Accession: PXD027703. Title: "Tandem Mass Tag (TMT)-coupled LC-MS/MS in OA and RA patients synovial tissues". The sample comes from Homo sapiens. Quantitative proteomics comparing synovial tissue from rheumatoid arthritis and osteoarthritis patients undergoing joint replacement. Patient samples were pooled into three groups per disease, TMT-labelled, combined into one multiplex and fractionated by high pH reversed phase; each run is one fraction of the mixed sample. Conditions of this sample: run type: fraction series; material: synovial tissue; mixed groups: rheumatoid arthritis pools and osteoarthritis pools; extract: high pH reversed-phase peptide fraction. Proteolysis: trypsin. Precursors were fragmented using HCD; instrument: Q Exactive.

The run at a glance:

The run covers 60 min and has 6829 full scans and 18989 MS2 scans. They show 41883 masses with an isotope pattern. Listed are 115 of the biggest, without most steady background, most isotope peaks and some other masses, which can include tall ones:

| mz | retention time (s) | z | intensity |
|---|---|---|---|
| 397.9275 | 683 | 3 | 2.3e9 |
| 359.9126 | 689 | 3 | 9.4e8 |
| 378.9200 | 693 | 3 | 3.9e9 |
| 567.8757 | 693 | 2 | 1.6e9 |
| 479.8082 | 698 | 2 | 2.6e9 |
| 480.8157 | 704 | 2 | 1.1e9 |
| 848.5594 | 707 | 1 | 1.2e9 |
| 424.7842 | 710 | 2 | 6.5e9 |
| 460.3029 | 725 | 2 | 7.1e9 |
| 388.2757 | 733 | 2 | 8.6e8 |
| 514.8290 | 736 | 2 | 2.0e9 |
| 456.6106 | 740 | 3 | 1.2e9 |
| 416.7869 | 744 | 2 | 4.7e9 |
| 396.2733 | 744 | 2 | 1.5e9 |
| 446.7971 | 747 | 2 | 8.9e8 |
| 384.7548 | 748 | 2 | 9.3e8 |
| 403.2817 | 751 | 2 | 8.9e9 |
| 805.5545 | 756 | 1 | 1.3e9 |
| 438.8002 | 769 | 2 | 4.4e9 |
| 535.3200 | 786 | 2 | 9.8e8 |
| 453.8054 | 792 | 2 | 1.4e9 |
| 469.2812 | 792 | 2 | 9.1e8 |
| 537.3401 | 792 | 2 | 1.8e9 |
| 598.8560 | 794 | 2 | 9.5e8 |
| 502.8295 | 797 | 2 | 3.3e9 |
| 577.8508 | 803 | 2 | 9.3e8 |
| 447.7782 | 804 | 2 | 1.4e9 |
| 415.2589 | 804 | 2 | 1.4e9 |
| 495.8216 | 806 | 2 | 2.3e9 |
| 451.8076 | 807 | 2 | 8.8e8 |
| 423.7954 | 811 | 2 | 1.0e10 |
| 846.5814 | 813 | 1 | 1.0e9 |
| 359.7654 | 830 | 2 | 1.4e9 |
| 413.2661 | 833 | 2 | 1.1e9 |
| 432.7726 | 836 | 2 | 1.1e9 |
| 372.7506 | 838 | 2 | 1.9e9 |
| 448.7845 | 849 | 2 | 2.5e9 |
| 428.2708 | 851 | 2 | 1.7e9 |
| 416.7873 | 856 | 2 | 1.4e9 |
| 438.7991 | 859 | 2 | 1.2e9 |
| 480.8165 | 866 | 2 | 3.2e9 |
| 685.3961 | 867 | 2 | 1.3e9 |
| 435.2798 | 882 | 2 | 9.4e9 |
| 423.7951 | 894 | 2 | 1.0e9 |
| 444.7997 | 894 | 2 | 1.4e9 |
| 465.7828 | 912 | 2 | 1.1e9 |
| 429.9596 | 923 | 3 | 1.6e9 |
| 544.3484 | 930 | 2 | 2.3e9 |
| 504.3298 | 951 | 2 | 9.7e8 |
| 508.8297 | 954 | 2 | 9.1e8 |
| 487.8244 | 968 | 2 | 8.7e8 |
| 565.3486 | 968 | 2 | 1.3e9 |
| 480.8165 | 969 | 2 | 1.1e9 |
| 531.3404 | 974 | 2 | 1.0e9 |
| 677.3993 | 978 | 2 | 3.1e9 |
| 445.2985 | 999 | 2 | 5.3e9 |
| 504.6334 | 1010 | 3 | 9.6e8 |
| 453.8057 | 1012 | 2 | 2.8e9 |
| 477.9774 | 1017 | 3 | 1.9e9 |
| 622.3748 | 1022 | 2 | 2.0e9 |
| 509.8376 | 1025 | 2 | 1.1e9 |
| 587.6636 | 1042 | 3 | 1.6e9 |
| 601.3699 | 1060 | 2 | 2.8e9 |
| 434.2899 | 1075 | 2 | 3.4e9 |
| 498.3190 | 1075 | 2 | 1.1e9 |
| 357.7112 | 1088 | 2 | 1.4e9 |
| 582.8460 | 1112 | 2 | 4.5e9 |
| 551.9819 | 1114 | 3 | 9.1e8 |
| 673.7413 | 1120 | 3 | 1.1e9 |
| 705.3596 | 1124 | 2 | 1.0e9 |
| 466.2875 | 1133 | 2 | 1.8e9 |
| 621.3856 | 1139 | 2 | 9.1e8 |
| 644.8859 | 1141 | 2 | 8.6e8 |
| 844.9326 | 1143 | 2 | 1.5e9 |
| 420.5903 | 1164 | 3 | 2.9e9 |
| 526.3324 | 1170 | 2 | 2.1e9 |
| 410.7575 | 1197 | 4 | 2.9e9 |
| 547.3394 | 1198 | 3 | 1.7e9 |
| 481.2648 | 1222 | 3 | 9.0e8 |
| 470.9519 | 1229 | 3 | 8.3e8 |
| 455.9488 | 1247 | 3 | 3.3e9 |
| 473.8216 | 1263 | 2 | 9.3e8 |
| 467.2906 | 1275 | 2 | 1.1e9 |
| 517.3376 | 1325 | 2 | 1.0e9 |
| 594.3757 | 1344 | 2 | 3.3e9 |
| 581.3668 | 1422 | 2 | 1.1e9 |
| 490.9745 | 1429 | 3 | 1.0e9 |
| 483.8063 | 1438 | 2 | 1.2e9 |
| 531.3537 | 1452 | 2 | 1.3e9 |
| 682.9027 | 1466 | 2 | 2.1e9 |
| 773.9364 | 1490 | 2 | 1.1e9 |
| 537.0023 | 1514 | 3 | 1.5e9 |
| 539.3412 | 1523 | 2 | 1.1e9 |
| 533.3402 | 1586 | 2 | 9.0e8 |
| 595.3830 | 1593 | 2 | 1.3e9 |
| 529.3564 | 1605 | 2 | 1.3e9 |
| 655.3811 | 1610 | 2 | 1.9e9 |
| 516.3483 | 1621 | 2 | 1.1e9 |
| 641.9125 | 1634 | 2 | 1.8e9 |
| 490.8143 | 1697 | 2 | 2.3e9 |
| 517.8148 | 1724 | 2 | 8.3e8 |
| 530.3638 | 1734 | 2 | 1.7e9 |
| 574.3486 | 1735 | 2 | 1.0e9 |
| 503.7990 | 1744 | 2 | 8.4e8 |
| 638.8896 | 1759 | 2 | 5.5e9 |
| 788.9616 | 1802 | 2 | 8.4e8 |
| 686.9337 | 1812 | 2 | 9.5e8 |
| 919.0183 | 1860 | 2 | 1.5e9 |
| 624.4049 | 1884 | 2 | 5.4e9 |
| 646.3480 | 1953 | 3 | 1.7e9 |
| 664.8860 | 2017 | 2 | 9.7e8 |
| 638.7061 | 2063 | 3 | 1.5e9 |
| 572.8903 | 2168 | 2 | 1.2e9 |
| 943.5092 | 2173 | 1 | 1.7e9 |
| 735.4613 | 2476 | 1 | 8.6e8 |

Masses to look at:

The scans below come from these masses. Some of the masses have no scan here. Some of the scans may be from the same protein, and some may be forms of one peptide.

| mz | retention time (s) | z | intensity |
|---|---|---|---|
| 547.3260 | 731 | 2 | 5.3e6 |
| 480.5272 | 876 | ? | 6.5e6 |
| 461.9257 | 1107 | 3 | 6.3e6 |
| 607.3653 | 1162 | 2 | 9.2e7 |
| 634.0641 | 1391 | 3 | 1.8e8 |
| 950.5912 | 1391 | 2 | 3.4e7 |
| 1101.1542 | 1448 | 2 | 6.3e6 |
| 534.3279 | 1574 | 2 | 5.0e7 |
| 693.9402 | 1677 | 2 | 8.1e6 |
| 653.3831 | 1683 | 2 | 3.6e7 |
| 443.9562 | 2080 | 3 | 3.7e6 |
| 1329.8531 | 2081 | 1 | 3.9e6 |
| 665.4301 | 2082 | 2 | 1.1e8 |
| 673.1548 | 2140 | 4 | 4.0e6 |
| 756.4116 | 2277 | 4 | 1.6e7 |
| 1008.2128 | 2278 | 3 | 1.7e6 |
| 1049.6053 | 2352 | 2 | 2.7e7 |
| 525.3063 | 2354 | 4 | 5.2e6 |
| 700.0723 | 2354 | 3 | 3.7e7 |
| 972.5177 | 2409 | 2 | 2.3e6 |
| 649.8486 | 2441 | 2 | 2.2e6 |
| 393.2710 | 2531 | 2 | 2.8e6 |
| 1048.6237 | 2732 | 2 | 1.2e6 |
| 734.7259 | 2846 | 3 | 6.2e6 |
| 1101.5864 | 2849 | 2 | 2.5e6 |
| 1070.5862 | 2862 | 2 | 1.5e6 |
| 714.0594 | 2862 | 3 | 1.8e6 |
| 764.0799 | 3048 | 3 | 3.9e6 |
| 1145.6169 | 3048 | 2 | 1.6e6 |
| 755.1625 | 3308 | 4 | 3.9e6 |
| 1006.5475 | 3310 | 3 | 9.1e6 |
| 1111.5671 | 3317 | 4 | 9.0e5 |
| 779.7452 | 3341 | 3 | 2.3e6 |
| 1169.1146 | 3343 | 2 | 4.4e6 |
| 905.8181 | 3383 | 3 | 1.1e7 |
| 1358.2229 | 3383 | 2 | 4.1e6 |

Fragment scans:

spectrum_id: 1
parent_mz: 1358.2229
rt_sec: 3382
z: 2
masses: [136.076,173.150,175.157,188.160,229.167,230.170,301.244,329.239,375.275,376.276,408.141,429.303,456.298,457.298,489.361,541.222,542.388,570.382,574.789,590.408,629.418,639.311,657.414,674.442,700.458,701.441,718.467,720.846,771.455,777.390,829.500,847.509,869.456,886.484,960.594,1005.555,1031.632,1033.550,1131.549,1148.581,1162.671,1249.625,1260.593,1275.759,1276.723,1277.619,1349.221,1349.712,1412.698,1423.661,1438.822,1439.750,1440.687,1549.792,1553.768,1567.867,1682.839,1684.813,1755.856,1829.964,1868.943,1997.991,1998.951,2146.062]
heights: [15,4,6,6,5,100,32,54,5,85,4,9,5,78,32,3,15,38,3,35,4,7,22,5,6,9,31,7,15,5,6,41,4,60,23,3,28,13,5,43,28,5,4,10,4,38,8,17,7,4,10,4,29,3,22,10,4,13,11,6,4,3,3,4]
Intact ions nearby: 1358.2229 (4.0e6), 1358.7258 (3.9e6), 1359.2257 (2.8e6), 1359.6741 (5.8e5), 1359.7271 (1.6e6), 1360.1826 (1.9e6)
Sequence: [TMT6plex]-VQLSNDFDEYIMAIEQTIK[TMT6plex] (confidence 99%)
From: Complement C3 (C3, P01024)
Peak identities:
y1	376.276
y2	489.361
y3	590.408
y4	718.467
y5	847.509
y6	960.594
y7	1031.632
y8	1162.671
y9	1275.759
y10	1438.822
y11	1567.867
y13	1829.964
y16	2146.062
b1	329.239
b2	457.298
b3	570.382
b4	657.414
b5	771.455
b6	886.484
b7	1033.550
b8	1148.581
b9	1277.619
b10	1440.687
b11	1553.768
b12	1684.813
b13	1755.856
b14	1868.943
b15	1997.991
y4-H2O	700.458
y4-NH3	701.441
y5-H2O	829.500
b6-NH3	869.456
b8-NH3	1131.549
b9-NH3	1260.593
b10-NH3	1423.661
a1	301.244
a2	429.303
a3	542.388
a4	629.418
a7	1005.555
a9	1249.625
a10	1412.698
p-H2O²⁺	1349.221
p-NH3²⁺	1349.712
internal-DEY	408.141
Y immonium	136.076
cleaved tag	230.170

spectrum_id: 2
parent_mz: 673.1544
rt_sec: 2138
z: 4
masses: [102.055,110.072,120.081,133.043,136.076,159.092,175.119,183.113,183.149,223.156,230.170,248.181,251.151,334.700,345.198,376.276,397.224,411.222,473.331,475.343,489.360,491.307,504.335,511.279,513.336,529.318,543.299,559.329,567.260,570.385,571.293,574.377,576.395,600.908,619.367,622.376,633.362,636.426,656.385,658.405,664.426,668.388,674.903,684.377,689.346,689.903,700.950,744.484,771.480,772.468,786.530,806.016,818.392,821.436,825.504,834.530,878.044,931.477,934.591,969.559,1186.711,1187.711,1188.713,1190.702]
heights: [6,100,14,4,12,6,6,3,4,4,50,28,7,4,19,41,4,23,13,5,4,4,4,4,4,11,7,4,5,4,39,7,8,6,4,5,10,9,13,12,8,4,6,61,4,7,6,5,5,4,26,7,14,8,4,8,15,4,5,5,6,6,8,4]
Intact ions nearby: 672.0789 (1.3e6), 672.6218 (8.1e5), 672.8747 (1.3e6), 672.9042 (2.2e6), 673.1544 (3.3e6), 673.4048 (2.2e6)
Sequence: [TMT6plex]-DPEIHLSGPLEAGK[TMT6plex]PITVK[TMT6plex] picked at isotope +1 (confidence 99%)
From: Vascular cell adhesion protein 1 (VCAM1, P19320)
Peak identities:
y1	376.276
y2	475.343
y3	576.395
y5	786.530
y7²⁺	600.908
y8²⁺	636.426
y9²⁺	700.950
y11²⁺	806.016
y12²⁺	834.530
y13²⁺	878.044
y14²⁺	934.591
b1	345.198
b3	571.293
b4	684.377
b5	821.436
b5²⁺	411.222
b7²⁺	511.279
a3	543.299
a4	656.385
internal-IH-CO	223.156
internal-IH	251.151
internal-PLEAGK[TMT6plex]	825.504
E immonium	102.055
H immonium	110.072
cleaved tag	230.170

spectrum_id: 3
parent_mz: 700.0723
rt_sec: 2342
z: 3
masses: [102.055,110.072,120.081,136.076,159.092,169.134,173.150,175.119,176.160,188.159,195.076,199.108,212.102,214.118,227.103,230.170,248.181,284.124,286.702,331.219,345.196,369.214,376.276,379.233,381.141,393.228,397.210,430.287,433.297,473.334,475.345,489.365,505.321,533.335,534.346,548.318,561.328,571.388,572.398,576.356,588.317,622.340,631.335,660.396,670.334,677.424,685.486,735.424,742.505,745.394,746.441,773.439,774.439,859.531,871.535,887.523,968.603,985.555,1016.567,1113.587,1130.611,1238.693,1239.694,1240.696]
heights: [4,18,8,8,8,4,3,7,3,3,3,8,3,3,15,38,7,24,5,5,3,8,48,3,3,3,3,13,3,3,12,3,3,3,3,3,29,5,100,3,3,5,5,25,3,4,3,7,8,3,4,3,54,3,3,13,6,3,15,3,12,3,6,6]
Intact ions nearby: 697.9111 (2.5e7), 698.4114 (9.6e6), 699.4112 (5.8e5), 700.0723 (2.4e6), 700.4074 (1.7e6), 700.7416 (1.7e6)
Sequence: [TMT6plex]-TVMVNIENPEGIPVK[TMT6plex] (confidence 99%)
From: Complement C3 (C3, P01024)
Peak identities:
y1	376.276
y2	475.345
y3	572.398
y3²⁺	286.702
y4	685.486
y5	742.505
y7	968.603
b1	331.219
b2	430.287
b3	561.328
b4	660.396
b5	774.439
b6	887.523
b7	1016.567
b8	1130.611
b8-NH3	1113.587
a3	533.335
a5	746.441
a6	859.531
internal-PE-CO	199.108
internal-NP	212.102
internal-VN	214.118
internal-PE	227.103
internal-PEG	284.124
internal-PEGI	397.210
E immonium	102.055
cleaved tag	230.170

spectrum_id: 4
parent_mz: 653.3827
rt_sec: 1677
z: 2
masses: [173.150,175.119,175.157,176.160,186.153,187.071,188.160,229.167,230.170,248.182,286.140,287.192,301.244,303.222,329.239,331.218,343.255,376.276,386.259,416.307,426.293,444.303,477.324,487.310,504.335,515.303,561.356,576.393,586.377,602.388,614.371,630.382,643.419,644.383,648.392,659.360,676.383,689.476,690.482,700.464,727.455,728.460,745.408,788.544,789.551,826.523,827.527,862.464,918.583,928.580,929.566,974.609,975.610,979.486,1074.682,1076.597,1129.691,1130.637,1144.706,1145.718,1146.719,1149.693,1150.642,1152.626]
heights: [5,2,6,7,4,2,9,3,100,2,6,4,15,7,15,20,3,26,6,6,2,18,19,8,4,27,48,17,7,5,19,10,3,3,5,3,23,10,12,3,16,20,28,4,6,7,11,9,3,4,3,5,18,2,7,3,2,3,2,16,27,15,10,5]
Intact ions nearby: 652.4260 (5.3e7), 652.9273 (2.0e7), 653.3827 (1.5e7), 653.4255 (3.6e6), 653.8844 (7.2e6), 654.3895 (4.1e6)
Sequence: [TMT6plex]-TLWN[Deamidated]GQK[TMT6plex] (confidence 99%)
From: Adenylyl cyclase-associated protein 1 (CAP1, Q01518)
Peak identities:
y1	376.276
y2	504.335
y3	561.356
y4	676.383
y5	862.464
b1	331.218
b2	444.303
b3	630.382
b4	745.408
y2-NH3	487.310
y4-NH3	659.360
b2-H2O	426.293
a1	303.222
a2	416.307
a3	602.388
p-H2O²⁺	644.383
cleaved tag	230.170

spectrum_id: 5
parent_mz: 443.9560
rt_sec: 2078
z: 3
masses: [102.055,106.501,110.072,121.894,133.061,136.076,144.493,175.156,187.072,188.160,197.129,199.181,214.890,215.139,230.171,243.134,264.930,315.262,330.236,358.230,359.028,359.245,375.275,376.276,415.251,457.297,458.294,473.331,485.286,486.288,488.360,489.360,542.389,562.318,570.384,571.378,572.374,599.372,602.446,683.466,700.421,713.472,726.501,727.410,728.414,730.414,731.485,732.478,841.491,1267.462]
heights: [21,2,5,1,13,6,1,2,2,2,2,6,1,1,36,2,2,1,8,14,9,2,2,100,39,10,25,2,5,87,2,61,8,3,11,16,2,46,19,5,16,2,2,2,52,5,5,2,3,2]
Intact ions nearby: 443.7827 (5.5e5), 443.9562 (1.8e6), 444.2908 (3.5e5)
Sequence: [TMT6plex]-QGALELIK[TMT6plex] (confidence 99%)
From: Complement C3 (C3, P01024)
Peak identities:
y1	376.276
y2	489.360
y3	602.446
y4	731.485
b1	358.230
b2	415.251
b3	486.288
b4	599.372
b5	728.414
y1-NH3	359.245
y4-H2O	713.472
a1	330.236
a3	458.294
a4	571.378
a5	700.421
internal-LE-CO	215.139
internal-LE	243.134
E immonium	102.055
cleaved tag	230.171

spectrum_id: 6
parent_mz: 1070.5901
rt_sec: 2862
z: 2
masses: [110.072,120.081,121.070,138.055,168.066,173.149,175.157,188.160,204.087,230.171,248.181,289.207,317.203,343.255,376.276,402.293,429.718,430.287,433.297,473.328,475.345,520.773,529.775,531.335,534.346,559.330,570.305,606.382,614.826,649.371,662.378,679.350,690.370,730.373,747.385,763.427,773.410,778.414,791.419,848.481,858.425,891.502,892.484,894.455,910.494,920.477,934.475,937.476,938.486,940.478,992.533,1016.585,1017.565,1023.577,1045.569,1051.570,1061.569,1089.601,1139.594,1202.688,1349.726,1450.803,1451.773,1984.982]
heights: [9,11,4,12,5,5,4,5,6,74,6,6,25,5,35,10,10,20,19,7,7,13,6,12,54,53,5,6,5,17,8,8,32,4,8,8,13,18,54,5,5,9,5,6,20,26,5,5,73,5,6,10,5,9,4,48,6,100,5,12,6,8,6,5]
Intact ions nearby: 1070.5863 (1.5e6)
Sequence: [TMT6plex]-SLEMTFIPTIEDTGK[TMT6plex] (confidence 99%)
From: Vascular cell adhesion protein 1 (VCAM1, P19320)
Peak identities:
y1	376.276
y2	433.297
y3	534.346
y4	649.371
y5	778.414
y6	891.502
y8	1089.601
y9	1202.688
y11	1450.803
b1	317.203
b2	430.287
b3	559.330
b4	690.370
b5	791.419
b6	938.486
b7	1051.570
b5-H2O	773.410
b6-H2O	920.477
a1	289.207
a2	402.293
a3	531.335
a4	662.378
a5	763.427
a6	910.494
a7	1023.577
F immonium	120.081
cleaved tag	230.171

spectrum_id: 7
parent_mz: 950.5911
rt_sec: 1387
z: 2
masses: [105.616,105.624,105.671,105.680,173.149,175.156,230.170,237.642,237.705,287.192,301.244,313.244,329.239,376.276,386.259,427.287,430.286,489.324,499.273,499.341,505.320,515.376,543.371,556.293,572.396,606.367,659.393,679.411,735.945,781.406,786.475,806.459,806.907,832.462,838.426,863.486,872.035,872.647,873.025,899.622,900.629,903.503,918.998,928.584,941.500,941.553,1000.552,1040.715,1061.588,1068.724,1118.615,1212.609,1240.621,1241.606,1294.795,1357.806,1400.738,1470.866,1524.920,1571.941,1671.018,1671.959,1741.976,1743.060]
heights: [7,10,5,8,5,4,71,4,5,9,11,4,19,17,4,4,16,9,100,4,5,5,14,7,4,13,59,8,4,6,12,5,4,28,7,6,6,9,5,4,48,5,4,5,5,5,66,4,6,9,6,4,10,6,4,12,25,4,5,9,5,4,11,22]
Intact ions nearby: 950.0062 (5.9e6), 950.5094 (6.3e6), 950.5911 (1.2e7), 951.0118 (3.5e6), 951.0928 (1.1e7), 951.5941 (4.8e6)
Sequence: [TMT6plex]-VTIK[TMT6plex]PAPETEK[TMT6plex] (confidence 99%)
From: Complement C3 (C3, P01024)
Peak identities:
y1	376.276
y2	505.320
y3	606.367
y5	832.462
y6	903.503
y7	1000.552
y8	1357.806
y8²⁺	679.411
y9²⁺	735.945
y10	1571.941
y10²⁺	786.475
b1	329.239
b2	430.286
b3	543.371
b4	900.629
b5²⁺	499.341
b6	1068.724
b10	1524.920
a1	301.244
a3	515.376
internal-TIK[TMT6plex]	572.396
cleaved tag	230.170

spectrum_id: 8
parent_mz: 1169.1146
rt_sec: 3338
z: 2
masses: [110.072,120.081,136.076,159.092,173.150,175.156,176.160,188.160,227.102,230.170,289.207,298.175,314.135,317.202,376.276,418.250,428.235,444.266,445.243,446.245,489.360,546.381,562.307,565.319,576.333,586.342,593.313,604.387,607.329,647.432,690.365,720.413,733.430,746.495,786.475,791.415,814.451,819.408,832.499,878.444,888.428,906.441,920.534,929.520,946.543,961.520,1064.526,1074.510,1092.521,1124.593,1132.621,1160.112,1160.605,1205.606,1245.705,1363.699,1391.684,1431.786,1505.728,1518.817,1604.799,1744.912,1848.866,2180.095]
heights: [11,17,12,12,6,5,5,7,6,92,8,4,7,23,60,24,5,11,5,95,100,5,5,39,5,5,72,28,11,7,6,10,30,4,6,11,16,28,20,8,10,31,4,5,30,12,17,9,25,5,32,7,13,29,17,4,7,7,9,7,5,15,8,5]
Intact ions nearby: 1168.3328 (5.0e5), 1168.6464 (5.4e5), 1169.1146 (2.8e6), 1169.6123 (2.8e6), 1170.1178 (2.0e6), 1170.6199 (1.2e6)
Sequence: [TMT6plex]-SEFPESWLWNVEDLK[TMT6plex] (confidence 99%)
From: Complement C3 (C3, P01024)
Peak identities:
y1	376.276
y2	489.360
y3	604.387
y4	733.430
y5	832.499
y6	946.543
y7	1132.621
y8	1245.705
y9	1431.786
y10	1518.817
y12	1744.912
b1	317.202
b2	446.245
b3	593.313
b4	690.365
b5	819.408
b6	906.441
b7	1092.521
b8	1205.606
b9	1391.684
b10	1505.728
b11	1604.799
b13	1848.866
y6-NH3	929.520
b2-H2O	428.235
b6-H2O	888.428
b7-H2O	1074.510
a1	289.207
a2	418.250
a3	565.319
a5	791.415
a6	878.444
a7	1064.526
p-H2O²⁺	1160.112
p-NH3²⁺	1160.605
internal-PE	227.102
internal-PES	314.135
F immonium	120.081
W immonium	159.092
cleaved tag	230.170

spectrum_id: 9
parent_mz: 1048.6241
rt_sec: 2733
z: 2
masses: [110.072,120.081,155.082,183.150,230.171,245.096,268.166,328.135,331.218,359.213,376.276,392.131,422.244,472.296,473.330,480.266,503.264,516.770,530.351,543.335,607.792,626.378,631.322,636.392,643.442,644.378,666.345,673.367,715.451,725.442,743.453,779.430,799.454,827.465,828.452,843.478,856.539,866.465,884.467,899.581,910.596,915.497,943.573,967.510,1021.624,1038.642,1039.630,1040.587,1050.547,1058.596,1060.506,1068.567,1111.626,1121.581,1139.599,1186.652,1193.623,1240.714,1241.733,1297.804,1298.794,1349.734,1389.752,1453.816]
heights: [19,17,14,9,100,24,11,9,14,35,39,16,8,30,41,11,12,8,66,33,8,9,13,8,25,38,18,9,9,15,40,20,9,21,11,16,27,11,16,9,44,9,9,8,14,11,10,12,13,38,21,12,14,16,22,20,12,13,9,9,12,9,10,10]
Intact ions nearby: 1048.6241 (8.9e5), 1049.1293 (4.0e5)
Sequence: [TMT6plex]-ELATVLSDQPGLLGPK[TMT6plex] (confidence 99%)
From: Nck-associated protein 1 (NCKAP1, Q9Y2A7)
Peak identities:
y1	376.276
y2	473.330
y3	530.351
y4	643.442
y7	910.596
y8	1038.642
y10	1240.714
b1	359.213
b2	472.296
b3	543.335
b4	644.378
b5	743.453
b6	856.539
b7	943.573
b8	1058.596
b9	1186.652
b12	1453.816
y8-NH3	1021.624
b4-H2O	626.378
b5-H2O	725.442
b8-H2O	1040.587
a1	331.218
p-H2O²⁺	1039.630
internal-PG	155.082
internal-PGL	268.166
cleaved tag	230.171

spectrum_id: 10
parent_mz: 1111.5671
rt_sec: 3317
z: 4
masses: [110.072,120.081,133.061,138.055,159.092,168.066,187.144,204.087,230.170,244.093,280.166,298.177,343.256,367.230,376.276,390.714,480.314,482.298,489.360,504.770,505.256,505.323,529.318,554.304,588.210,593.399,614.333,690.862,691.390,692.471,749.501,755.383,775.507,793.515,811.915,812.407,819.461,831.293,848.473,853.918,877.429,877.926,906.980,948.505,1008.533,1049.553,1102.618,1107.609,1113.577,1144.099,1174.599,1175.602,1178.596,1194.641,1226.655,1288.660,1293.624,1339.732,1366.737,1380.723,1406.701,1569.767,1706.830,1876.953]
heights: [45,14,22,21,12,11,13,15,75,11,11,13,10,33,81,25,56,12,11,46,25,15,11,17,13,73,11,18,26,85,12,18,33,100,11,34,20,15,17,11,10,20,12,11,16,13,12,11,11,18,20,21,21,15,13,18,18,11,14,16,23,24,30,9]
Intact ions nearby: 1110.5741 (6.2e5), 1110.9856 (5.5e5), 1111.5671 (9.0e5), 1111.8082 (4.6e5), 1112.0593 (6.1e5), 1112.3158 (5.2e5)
Sequence: [TMT6plex]-HLIVTPSGC[Carbamidomethyl]GEQNMIGMTPTVIAVHYLDETEQWEK[TMT6plex] picked at isotope +1 (confidence 80%) or [TMT6plex]-HLIVTPSGC[Carbamidomethyl]GEQ[Deamidated]NMIGMTPTVIAVHYLDETEQWEK[TMT6plex] (confidence 15%)
A deamidated peptide is hard to tell from a heavier isotope of the unmodified one.
From: Complement C3 (C3, P01024)
Peak identities (best match):
y1	376.276
y2	505.323
y4	819.461
y5	948.505
y6	1049.553
y7	1178.596
y8	1293.624
y9	1406.701
y10	1569.767
y11	1706.830
y11²⁺	853.918
y13	1876.953
y17²⁺	1144.099
y20²⁺	1288.660
b1	367.230
b2	480.314
b3	593.399
b4	692.471
b5	793.515
b9	1194.641
b11	1380.723
b11²⁺	690.862
b13²⁺	811.915
b14²⁺	877.429
b5-H2O	775.507
internal-VTP-H2O	280.166
internal-VTP	298.177
internal-PTVIA	482.298
internal-PSGC[Carbamidomethyl]GE	588.210
H immonium	110.072
W immonium	159.092
cleaved tag	230.170
b14²⁺ iso1	877.926

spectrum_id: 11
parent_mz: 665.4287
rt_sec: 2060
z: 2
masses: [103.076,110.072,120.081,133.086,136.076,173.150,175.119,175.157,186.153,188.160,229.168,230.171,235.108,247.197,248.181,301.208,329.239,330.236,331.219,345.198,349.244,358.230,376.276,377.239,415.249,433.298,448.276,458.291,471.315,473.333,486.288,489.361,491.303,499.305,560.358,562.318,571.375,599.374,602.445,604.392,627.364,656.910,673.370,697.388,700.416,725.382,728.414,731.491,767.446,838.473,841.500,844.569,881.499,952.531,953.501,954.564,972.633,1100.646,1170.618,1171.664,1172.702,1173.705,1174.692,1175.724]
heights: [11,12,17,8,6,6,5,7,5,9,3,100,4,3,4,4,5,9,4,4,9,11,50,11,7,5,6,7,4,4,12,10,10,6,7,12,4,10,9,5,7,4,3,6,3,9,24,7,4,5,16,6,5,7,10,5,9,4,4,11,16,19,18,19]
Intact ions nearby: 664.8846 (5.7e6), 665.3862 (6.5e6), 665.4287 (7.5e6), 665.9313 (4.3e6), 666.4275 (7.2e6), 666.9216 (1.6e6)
The same neutral mass as scan 5, at another charge and at about the same time. The peaks in common include that scan's b2, b3, b4, b5, y1, y2, y3 and y4.
Sequence: [TMT6plex]-QGALELIK[TMT6plex] (confidence 99%)
From: Complement C3 (C3, P01024)
Peak identities:
y1	376.276
y2	489.361
y3	602.445
y4	731.491
y5	844.569
y7	972.633
b1	358.230
b2	415.249
b3	486.288
b4	599.374
b5	728.414
b6	841.500
a1	330.236
a3	458.291
a4	571.375
a5	700.416
p-NH3²⁺	656.910
cleaved tag	230.171

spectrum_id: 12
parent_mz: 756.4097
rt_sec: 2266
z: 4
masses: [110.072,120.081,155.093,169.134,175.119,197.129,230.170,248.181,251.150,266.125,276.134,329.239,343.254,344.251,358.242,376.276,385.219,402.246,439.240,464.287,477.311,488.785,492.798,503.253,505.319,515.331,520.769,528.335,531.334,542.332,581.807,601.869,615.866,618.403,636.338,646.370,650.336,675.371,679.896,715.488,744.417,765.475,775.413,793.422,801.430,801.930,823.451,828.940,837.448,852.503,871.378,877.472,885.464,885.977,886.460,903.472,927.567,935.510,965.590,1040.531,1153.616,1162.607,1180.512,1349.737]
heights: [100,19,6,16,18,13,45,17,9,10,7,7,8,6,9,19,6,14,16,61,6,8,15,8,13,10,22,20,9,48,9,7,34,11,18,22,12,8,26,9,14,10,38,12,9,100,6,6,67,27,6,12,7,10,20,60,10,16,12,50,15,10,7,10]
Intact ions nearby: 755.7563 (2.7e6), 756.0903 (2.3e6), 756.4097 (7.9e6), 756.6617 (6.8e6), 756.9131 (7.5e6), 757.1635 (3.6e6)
Sequence: [TMT6plex]-QK[TMT6plex]PDGVFQEDAPVIHQEMIGGLR (confidence 99%)
From: Complement C3 (C3, P01024)
Peak identities:
y1	175.119
y4	402.246
y5	515.331
y6	646.370
y7	775.413
y8	903.472
y9	1040.531
y9²⁺	520.769
y10	1153.616
y12	1349.737
y12²⁺	675.371
b2	715.488
b4	927.567
b4²⁺	464.287
b5²⁺	492.798
b6²⁺	542.332
b7²⁺	615.866
b8²⁺	679.896
b9²⁺	744.417
b10²⁺	801.930
b11²⁺	837.448
b12²⁺	885.977
b13²⁺	935.510
y4-NH3	385.219
y8-H2O	885.464
b10-NH3²⁺	793.422
b11-NH3²⁺	828.940
internal-PV-CO	169.134
internal-PV	197.129
internal-IH	251.150
internal-HQ	266.125
internal-FQ	276.134
H immonium	110.072
F immonium	120.081
cleaved tag	230.170

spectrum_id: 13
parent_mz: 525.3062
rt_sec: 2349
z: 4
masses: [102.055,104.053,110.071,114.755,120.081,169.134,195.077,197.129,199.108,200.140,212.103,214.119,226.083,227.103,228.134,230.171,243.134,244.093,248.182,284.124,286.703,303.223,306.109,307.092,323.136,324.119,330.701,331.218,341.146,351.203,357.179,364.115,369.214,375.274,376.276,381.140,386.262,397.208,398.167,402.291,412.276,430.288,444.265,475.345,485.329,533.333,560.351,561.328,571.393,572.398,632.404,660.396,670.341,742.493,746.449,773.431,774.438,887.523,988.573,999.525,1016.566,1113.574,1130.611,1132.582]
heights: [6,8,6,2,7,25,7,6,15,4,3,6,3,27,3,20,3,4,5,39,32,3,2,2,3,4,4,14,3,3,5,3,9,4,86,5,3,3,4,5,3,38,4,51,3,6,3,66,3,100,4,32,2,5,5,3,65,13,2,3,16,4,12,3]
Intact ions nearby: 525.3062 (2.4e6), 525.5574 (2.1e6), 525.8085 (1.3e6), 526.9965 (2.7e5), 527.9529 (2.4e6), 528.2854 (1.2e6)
Same neutral mass as scan 3, in a different charge state and at about the same time. Recurring here: scan 3's b5, b6, b7, b8, y1, y2, y3 and y3²⁺.
Sequence: [TMT6plex]-TVMVNIENPEGIPVK[TMT6plex] (confidence 99%)
From: Complement C3 (C3, P01024)
Peak identities:
y1	376.276
y2	475.345
y3	572.398
y3²⁺	286.703
b1	331.218
b2	430.288
b3	561.328
b4	660.396
b5	774.438
b6	887.523
b7	1016.566
b8	1130.611
b2-H2O	412.276
b8-NH3	1113.574
a1	303.223
a2	402.291
a3	533.333
a4	632.404
a5	746.449
a7	988.573
internal-PV-CO	169.134
internal-PV	197.129
internal-PE-CO	199.108
internal-NI-CO	200.140
internal-NP	212.103
internal-VN	214.119
internal-EN-H2O	226.083
internal-PE	227.103
internal-NI	228.134
internal-IE	243.134
internal-EN	244.093
internal-PEG	284.124
internal-ENP-H2O	323.136
internal-ENP	341.146
internal-NIE	357.179
internal-PEGI	397.208
internal-NPEG	398.167
E immonium	102.055
M immonium	104.053
cleaved tag	230.171

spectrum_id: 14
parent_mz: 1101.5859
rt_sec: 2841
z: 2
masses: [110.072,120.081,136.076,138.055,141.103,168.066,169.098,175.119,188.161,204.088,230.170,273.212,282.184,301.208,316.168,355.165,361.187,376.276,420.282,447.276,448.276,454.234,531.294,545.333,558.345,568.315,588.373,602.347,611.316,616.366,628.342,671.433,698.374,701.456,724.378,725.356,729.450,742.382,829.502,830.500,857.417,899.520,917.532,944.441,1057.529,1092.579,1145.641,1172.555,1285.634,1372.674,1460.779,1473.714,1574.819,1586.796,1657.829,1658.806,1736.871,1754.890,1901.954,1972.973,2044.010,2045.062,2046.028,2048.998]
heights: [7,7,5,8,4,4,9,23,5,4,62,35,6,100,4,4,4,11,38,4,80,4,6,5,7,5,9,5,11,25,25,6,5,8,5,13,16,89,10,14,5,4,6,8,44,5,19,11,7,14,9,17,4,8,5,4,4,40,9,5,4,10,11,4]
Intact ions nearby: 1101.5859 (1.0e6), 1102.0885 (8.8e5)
Sequence: [TMT6plex]-AFPALTSLDLSDNPGLGER (confidence 99%)
From: Monocyte differentiation antigen CD14 (CD14, P08571)
Peak identities:
y1	175.119
y3	361.187
y5	531.294
y6	628.342
y7	742.382
y8	857.417
y9	944.441
y10	1057.529
y11	1172.555
y12	1285.634
y13	1372.674
y14	1473.714
y15	1586.796
y16	1657.829
y17	1754.890
y18	1901.954
b1	301.208
b2	448.276
b3	545.333
b4	616.366
b5	729.450
b6	830.500
b7	917.532
b9	1145.641
b12	1460.779
b13	1574.819
y6-NH3	611.316
y7-H2O	724.378
y7-NH3	725.356
y17-H2O	1736.871
b7-H2O	899.520
a1	273.212
a2	420.282
a4	588.373
a5	701.456
p-H2O²⁺	1092.579
internal-PA-CO	141.103
internal-PA	169.098
internal-PAL	282.184
internal-FPA	316.168
F immonium	120.081
cleaved tag	230.170

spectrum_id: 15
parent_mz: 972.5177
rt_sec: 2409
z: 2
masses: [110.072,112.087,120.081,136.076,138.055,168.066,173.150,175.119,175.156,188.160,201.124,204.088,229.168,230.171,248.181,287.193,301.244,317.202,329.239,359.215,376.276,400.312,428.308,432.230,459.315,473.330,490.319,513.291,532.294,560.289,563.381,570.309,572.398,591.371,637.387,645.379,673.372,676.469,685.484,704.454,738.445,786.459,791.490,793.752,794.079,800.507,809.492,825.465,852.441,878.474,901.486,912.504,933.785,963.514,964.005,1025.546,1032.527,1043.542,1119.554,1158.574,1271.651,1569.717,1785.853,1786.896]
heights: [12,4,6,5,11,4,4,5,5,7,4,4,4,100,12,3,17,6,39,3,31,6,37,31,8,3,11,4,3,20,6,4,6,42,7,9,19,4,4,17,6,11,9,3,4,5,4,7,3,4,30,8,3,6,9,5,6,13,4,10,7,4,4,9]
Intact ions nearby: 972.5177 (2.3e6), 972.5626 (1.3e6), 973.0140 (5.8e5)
Sequence: [TMT6plex]-SDQLLDMSSTFNK[TMT6plex] (confidence 90%)
From: Vesicle-associated membrane protein 5 (VAMP5, O95183)
Peak identities:
y1	376.276
y2	490.319
y3	637.387
y4	738.445
y5	825.465
y6	912.504
y7	1043.542
y8	1158.574
y9	1271.651
b1	317.202
b2	432.230
b3	560.289
b4	673.372
b5	786.459
b6	901.486
b7	1032.527
b8	1119.554
a3	532.294
a4	645.379
p-H2O²⁺	963.514
p-NH3²⁺	964.005
F immonium	120.081
cleaved tag	230.171

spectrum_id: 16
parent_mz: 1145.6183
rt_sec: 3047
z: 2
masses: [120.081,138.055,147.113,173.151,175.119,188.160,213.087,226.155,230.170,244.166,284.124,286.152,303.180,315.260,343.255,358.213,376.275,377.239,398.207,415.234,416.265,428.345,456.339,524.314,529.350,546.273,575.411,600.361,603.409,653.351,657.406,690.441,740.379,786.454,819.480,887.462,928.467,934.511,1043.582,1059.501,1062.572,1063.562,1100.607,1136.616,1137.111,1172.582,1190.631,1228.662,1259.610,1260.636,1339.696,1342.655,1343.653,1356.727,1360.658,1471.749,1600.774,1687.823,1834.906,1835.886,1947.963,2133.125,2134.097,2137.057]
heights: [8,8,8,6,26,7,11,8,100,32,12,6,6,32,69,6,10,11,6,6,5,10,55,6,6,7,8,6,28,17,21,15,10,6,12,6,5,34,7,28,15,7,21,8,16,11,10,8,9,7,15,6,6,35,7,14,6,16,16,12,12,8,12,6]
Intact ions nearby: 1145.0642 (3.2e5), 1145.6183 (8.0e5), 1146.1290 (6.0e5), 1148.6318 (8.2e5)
Sequence: [TMT6plex]-LLFSEDQQGGSLEQLLQR (confidence 99%)
From: SUN domain-containing protein 1 (SUN1, O94901)
Peak identities:
y1	175.119
y2	303.180
y3	416.265
y4	529.350
y5	657.406
y6	786.454
y9	1043.582
y10	1100.607
y11	1228.662
y12	1356.727
y13	1471.749
y14	1600.774
y15	1687.823
y16	1834.906
y17	1947.963
b1	343.255
b2	456.339
b3	603.409
b4	690.441
b5	819.480
b6	934.511
b7	1062.572
b8	1190.631
y2-NH3	286.152
y12-NH3	1339.696
a1	315.260
a2	428.345
a3	575.411
p-H2O²⁺	1136.616
p-NH3²⁺	1137.111
F immonium	120.081
cleaved tag	230.170

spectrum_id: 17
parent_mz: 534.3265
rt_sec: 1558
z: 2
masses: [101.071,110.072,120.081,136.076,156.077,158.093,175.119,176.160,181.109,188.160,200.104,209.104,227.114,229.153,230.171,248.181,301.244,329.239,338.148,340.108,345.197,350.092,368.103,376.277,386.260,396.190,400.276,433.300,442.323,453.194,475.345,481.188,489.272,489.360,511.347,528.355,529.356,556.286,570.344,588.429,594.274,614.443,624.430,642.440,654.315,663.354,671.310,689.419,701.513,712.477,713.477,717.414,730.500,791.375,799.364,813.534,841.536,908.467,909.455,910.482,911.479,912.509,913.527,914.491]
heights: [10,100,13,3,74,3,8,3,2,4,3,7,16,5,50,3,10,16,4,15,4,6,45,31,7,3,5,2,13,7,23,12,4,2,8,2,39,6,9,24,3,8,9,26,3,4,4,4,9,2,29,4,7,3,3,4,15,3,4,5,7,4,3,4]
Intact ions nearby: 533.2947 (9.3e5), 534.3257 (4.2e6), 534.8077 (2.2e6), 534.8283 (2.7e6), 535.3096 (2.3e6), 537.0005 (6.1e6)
Sequence: [TMT6plex]-VLSIAQAH (confidence 99%)
From: Monocyte differentiation antigen CD14 (CD14, P08571)
Peak identities:
y1	156.077
y2	227.114
b1	329.239
b2	442.323
b3	529.356
b4	642.440
b5	713.477
b6	841.536
y2-H2O	209.104
y3-NH3	338.148
b3-H2O	511.347
b4-H2O	624.430
a1	301.244
a4	614.443
internal-AQ	200.104
Q immonium	101.071
H immonium	110.072
cleaved tag	230.171

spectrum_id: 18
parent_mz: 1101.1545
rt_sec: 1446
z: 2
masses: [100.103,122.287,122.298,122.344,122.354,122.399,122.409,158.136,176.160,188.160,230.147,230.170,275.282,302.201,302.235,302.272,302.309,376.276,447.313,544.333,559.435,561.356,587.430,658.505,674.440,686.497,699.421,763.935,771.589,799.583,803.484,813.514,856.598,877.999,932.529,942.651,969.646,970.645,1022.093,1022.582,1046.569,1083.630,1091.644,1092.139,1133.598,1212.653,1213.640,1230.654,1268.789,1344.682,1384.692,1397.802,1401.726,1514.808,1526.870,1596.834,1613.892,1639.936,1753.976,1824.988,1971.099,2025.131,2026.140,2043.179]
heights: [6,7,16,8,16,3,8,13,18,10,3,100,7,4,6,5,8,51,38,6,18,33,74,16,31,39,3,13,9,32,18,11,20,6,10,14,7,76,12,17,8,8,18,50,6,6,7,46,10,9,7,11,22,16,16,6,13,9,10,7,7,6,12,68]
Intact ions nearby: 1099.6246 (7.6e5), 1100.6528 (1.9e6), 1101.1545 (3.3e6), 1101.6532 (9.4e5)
Sequence: [TMT6plex]-K[TMT6plex]VLGNPSNEELNAK[TMT6plex] picked at isotope +1 (confidence 99%)
From: Myosin light chain 1/3, skeletal muscle isoform (MYL1, P05976)
Peak identities:
y1	376.276
y2	447.313
y3	561.356
y4	674.440
y5	803.484
y6	932.529
y7	1046.569
y8	1133.598
y9	1230.654
y10	1344.682
y11	1401.726
y12	1514.808
y13	1613.892
b1	587.430
b2	686.497
b3	799.583
b4	856.598
b5	970.645
b8	1268.789
b9	1397.802
b9²⁺	699.421
b10	1526.870
b10²⁺	763.935
b11	1639.936
b12	1753.976
y3-NH3	544.333
y9-H2O	1212.653
y9-NH3	1213.640
y11-NH3	1384.692
y13-NH3	1596.834
a1	559.435
a2	658.505
a3	771.589
a5	942.651
p-H2O²⁺	1091.644
p-NH3²⁺	1092.139
cleaved tag	230.170

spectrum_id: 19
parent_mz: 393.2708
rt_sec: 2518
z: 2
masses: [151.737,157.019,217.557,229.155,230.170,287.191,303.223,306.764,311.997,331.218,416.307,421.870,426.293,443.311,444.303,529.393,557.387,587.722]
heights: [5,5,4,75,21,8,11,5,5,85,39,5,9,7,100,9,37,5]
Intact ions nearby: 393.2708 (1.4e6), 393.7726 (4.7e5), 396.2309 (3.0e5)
Sequence: no confident match

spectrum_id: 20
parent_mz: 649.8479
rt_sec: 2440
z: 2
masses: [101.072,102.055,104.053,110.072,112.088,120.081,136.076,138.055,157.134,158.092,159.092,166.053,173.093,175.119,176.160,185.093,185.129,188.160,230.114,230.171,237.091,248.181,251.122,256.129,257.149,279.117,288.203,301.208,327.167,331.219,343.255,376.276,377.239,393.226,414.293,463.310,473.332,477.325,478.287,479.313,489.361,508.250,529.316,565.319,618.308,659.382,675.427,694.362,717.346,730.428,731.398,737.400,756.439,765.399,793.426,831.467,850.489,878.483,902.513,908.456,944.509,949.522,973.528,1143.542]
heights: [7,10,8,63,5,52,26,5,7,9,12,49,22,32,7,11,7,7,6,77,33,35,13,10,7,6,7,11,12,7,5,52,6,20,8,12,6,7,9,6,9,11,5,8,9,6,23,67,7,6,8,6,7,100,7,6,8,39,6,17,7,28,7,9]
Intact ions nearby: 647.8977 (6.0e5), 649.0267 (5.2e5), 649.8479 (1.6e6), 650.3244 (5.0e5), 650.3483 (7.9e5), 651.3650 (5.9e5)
Sequence: [TMT6plex]-FTTDAIALAM[Oxidation] (confidence 99%)
From: Proteasome subunit beta type-9 (PSMB9, P28065)
Peak identities:
y1	166.053
y2	237.091
b1	377.239
b2	478.287
b4	694.362
b5	765.399
b6	878.483
b7	949.522
y1-CH4SO	102.055
y2-CH4SO	173.093
a5	737.400
a6	850.489
M immonium	104.053
F immonium	120.081
cleaved tag	230.171

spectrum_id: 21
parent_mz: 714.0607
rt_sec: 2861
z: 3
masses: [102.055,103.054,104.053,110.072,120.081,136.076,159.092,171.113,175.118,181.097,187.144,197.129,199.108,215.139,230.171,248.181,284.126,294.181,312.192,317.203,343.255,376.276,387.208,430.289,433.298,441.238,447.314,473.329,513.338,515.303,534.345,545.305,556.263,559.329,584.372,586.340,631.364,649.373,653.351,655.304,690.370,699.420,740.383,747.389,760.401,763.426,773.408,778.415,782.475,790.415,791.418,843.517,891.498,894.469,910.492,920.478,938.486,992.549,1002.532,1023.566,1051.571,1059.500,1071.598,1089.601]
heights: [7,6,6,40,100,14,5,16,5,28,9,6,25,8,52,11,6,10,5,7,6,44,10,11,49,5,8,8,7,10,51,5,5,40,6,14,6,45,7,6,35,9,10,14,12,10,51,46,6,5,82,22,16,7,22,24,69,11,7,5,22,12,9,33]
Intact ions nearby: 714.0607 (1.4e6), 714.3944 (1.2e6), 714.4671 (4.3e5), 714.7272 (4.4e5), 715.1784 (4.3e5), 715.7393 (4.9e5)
The same neutral mass as scan 6, in a different charge state and at about the same time. The peaks in common include scan 6's b7, y1, y2, y3, y4, y5, y6 and y8.
Sequence: [TMT6plex]-SLEMTFIPTIEDTGK[TMT6plex] (confidence 99%)
From: Vascular cell adhesion protein 1 (VCAM1, P19320)
Peak identities:
y1	376.276
y2	433.298
y3	534.345
y4	649.373
y5	778.415
y6	891.498
y7	992.549
y8	1089.601
y8²⁺	545.305
b1	317.203
b2	430.289
b3	559.329
b4	690.370
b5	791.418
b6	938.486
b7	1051.571
y4-H2O	631.364
y5-H2O	760.401
y8-H2O	1071.598
b5-H2O	773.408
b6-H2O	920.478
a5	763.426
a6	910.492
internal-PT-CO	171.113
internal-PT-H2O	181.097
internal-TI-CO	187.144
internal-TI-H2O	197.129
internal-PT	199.108
internal-TI	215.139
internal-IPT-H2O	294.181
internal-IPT	312.192
internal-PTIE	441.238
internal-PTIED	556.263
E immonium	102.055
M immonium	104.053
F immonium	120.081
cleaved tag	230.171

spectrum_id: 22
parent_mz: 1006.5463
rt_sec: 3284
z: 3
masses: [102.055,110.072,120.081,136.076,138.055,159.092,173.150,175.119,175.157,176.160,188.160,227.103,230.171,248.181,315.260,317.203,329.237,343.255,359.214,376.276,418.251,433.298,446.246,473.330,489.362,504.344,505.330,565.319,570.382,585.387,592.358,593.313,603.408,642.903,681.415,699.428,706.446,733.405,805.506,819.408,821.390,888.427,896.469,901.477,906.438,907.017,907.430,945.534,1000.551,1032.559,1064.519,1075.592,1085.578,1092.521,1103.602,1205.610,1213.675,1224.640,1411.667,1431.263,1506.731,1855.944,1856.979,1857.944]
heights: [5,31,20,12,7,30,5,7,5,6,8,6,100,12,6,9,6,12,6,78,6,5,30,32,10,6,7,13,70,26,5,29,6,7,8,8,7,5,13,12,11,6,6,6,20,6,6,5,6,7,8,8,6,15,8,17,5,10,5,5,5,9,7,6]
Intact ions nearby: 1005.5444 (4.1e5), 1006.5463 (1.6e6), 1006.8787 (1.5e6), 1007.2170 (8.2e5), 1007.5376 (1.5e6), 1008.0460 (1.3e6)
Compared with scan 8, the neutral mass is about 680.40 Da heavier. The peaks in common include scan 8's b1, b2, b3, b5, b6, b7, b8 and y1.
Sequence: [TMT6plex]-SEFPESWLWNVEDLK[TMT6plex]EPPK[TMT6plex] (confidence 99%)
From: Complement C3 (C3, P01024)
Peak identities:
y1	376.276
y2	473.330
y3	570.382
y4	699.428
y6²⁺	585.387
y7²⁺	642.903
y11²⁺	907.017
b1	317.203
b2	446.246
b3	593.313
b5	819.408
b6	906.438
b7	1092.521
b8	1205.610
b16²⁺	1224.640
y4-H2O	681.415
b6-H2O	888.427
a2	418.251
a3	565.319
p-H2O³⁺	1000.551
internal-PE	227.103
E immonium	102.055
F immonium	120.081
W immonium	159.092
cleaved tag	230.171

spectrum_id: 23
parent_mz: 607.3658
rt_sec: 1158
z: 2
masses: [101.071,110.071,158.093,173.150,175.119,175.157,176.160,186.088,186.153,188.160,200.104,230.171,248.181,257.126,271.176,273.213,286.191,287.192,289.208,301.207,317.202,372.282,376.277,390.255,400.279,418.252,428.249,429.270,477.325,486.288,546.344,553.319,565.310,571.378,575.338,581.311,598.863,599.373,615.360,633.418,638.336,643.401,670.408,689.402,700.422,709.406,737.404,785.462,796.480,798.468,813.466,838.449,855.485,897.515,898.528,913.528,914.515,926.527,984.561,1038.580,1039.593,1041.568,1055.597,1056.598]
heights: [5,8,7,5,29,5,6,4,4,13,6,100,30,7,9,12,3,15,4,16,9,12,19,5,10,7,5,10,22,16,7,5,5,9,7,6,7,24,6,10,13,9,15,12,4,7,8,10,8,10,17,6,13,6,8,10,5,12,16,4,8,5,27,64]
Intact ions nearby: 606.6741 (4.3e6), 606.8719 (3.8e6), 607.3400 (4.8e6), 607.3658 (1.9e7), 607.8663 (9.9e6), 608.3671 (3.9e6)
Sequence: [TMT6plex]-AQGIAQGAIR (confidence 99%)
From: Laminin subunit beta-2 (LAMB2, P55268)
Peak identities:
y1	175.119
y6	615.360
y8	785.462
y9	913.528
b1	301.207
b2	429.270
b3	486.288
b4	599.373
b5	670.408
b6	798.468
b7	855.485
b8	926.527
y1-NH3	158.093
y2-NH3	271.176
a1	273.213
a4	571.378
a8	898.528
internal-AQG	257.126
Q immonium	101.071
cleaved tag	230.171

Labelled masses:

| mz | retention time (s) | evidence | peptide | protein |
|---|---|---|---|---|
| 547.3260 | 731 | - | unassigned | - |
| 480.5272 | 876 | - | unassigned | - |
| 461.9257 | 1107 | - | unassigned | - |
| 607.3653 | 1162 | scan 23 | [TMT6plex]-AQGIAQGAIR | LAMB2 |
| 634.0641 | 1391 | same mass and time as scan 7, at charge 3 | [TMT6plex]-VTIK[TMT6plex]PAPETEK[TMT6plex] | C3 |
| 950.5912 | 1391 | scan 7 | [TMT6plex]-VTIK[TMT6plex]PAPETEK[TMT6plex] | C3 |
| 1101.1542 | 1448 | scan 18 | [TMT6plex]-K[TMT6plex]VLGNPSNEELNAK[TMT6plex] picked at isotope +1 | MYL1 |
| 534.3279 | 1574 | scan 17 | [TMT6plex]-VLSIAQAH | CD14 |
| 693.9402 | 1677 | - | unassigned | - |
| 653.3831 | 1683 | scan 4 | [TMT6plex]-TLWN[Deamidated]GQK[TMT6plex] | CAP1 |
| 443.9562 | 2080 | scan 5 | [TMT6plex]-QGALELIK[TMT6plex] | C3 |
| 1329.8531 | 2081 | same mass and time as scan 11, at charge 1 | [TMT6plex]-QGALELIK[TMT6plex] | C3 |
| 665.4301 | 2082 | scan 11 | [TMT6plex]-QGALELIK[TMT6plex] | C3 |
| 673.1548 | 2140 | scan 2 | [TMT6plex]-DPEIHLSGPLEAGK[TMT6plex]PITVK[TMT6plex] picked at isotope +1 | VCAM1 |
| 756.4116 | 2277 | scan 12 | [TMT6plex]-QK[TMT6plex]PDGVFQEDAPVIHQEMIGGLR | C3 |
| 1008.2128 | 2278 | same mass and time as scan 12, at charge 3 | [TMT6plex]-QK[TMT6plex]PDGVFQEDAPVIHQEMIGGLR | C3 |
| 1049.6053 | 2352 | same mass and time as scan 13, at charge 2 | [TMT6plex]-TVMVNIENPEGIPVK[TMT6plex] | C3 |
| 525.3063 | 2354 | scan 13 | [TMT6plex]-TVMVNIENPEGIPVK[TMT6plex] | C3 |
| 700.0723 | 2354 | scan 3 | [TMT6plex]-TVMVNIENPEGIPVK[TMT6plex] | C3 |
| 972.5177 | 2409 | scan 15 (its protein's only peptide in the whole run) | [TMT6plex]-SDQLLDMSSTFNK[TMT6plex] | VAMP5 (rests on one peptide) |
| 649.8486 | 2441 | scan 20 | [TMT6plex]-FTTDAIALAM[Oxidation] | PSMB9 |
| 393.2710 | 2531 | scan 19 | unassigned | - |
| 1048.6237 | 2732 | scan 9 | [TMT6plex]-ELATVLSDQPGLLGPK[TMT6plex] | NCKAP1 |
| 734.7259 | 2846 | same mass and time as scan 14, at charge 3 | [TMT6plex]-AFPALTSLDLSDNPGLGER | CD14 |
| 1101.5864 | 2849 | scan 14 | [TMT6plex]-AFPALTSLDLSDNPGLGER | CD14 |
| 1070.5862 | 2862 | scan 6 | [TMT6plex]-SLEMTFIPTIEDTGK[TMT6plex] | VCAM1 |
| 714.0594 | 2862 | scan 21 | [TMT6plex]-SLEMTFIPTIEDTGK[TMT6plex] | VCAM1 |
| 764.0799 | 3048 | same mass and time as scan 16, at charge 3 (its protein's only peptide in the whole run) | [TMT6plex]-LLFSEDQQGGSLEQLLQR | SUN1 (rests on one peptide) |
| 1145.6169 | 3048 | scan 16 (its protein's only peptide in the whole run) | [TMT6plex]-LLFSEDQQGGSLEQLLQR | SUN1 (rests on one peptide) |
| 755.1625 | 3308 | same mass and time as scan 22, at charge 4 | [TMT6plex]-SEFPESWLWNVEDLK[TMT6plex]EPPK[TMT6plex] | C3 |
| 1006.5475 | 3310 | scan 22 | [TMT6plex]-SEFPESWLWNVEDLK[TMT6plex]EPPK[TMT6plex] | C3 |
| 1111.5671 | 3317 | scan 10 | [TMT6plex]-HLIVTPSGC[Carbamidomethyl]GEQNMIGMTPTVIAVHYLDETEQWEK[TMT6plex] picked at isotope +1 (uncertain) | C3 |
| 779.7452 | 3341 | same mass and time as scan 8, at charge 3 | [TMT6plex]-SEFPESWLWNVEDLK[TMT6plex] | C3 |
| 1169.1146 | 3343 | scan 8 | [TMT6plex]-SEFPESWLWNVEDLK[TMT6plex] | C3 |
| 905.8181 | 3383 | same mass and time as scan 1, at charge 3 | [TMT6plex]-VQLSNDFDEYIMAIEQTIK[TMT6plex] | C3 |
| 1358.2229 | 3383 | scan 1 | [TMT6plex]-VQLSNDFDEYIMAIEQTIK[TMT6plex] | C3 |

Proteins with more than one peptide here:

- Scans 1, 3, 5, 7, 8, 10, 11, 12, 13 and 22: 8 peptides of Complement C3 (C3, P01024). These scans cover residues 162-176, 765-783, 1002-1036, 1043-1050, 1112-1134, 1365-1375 and 1552-1570 of its 1663 residues.
- Scans 2, 6 and 21: 2 peptides of Vascular cell adhesion protein 1 (VCAM1, P19320). These scans cover residues 118-136 and 465-479 of its 739 residues.
- Scans 14 and 17: 2 peptides of Monocyte differentiation antigen CD14 (CD14, P08571). These scans cover residues 174-181 and 192-210 of its 375 residues.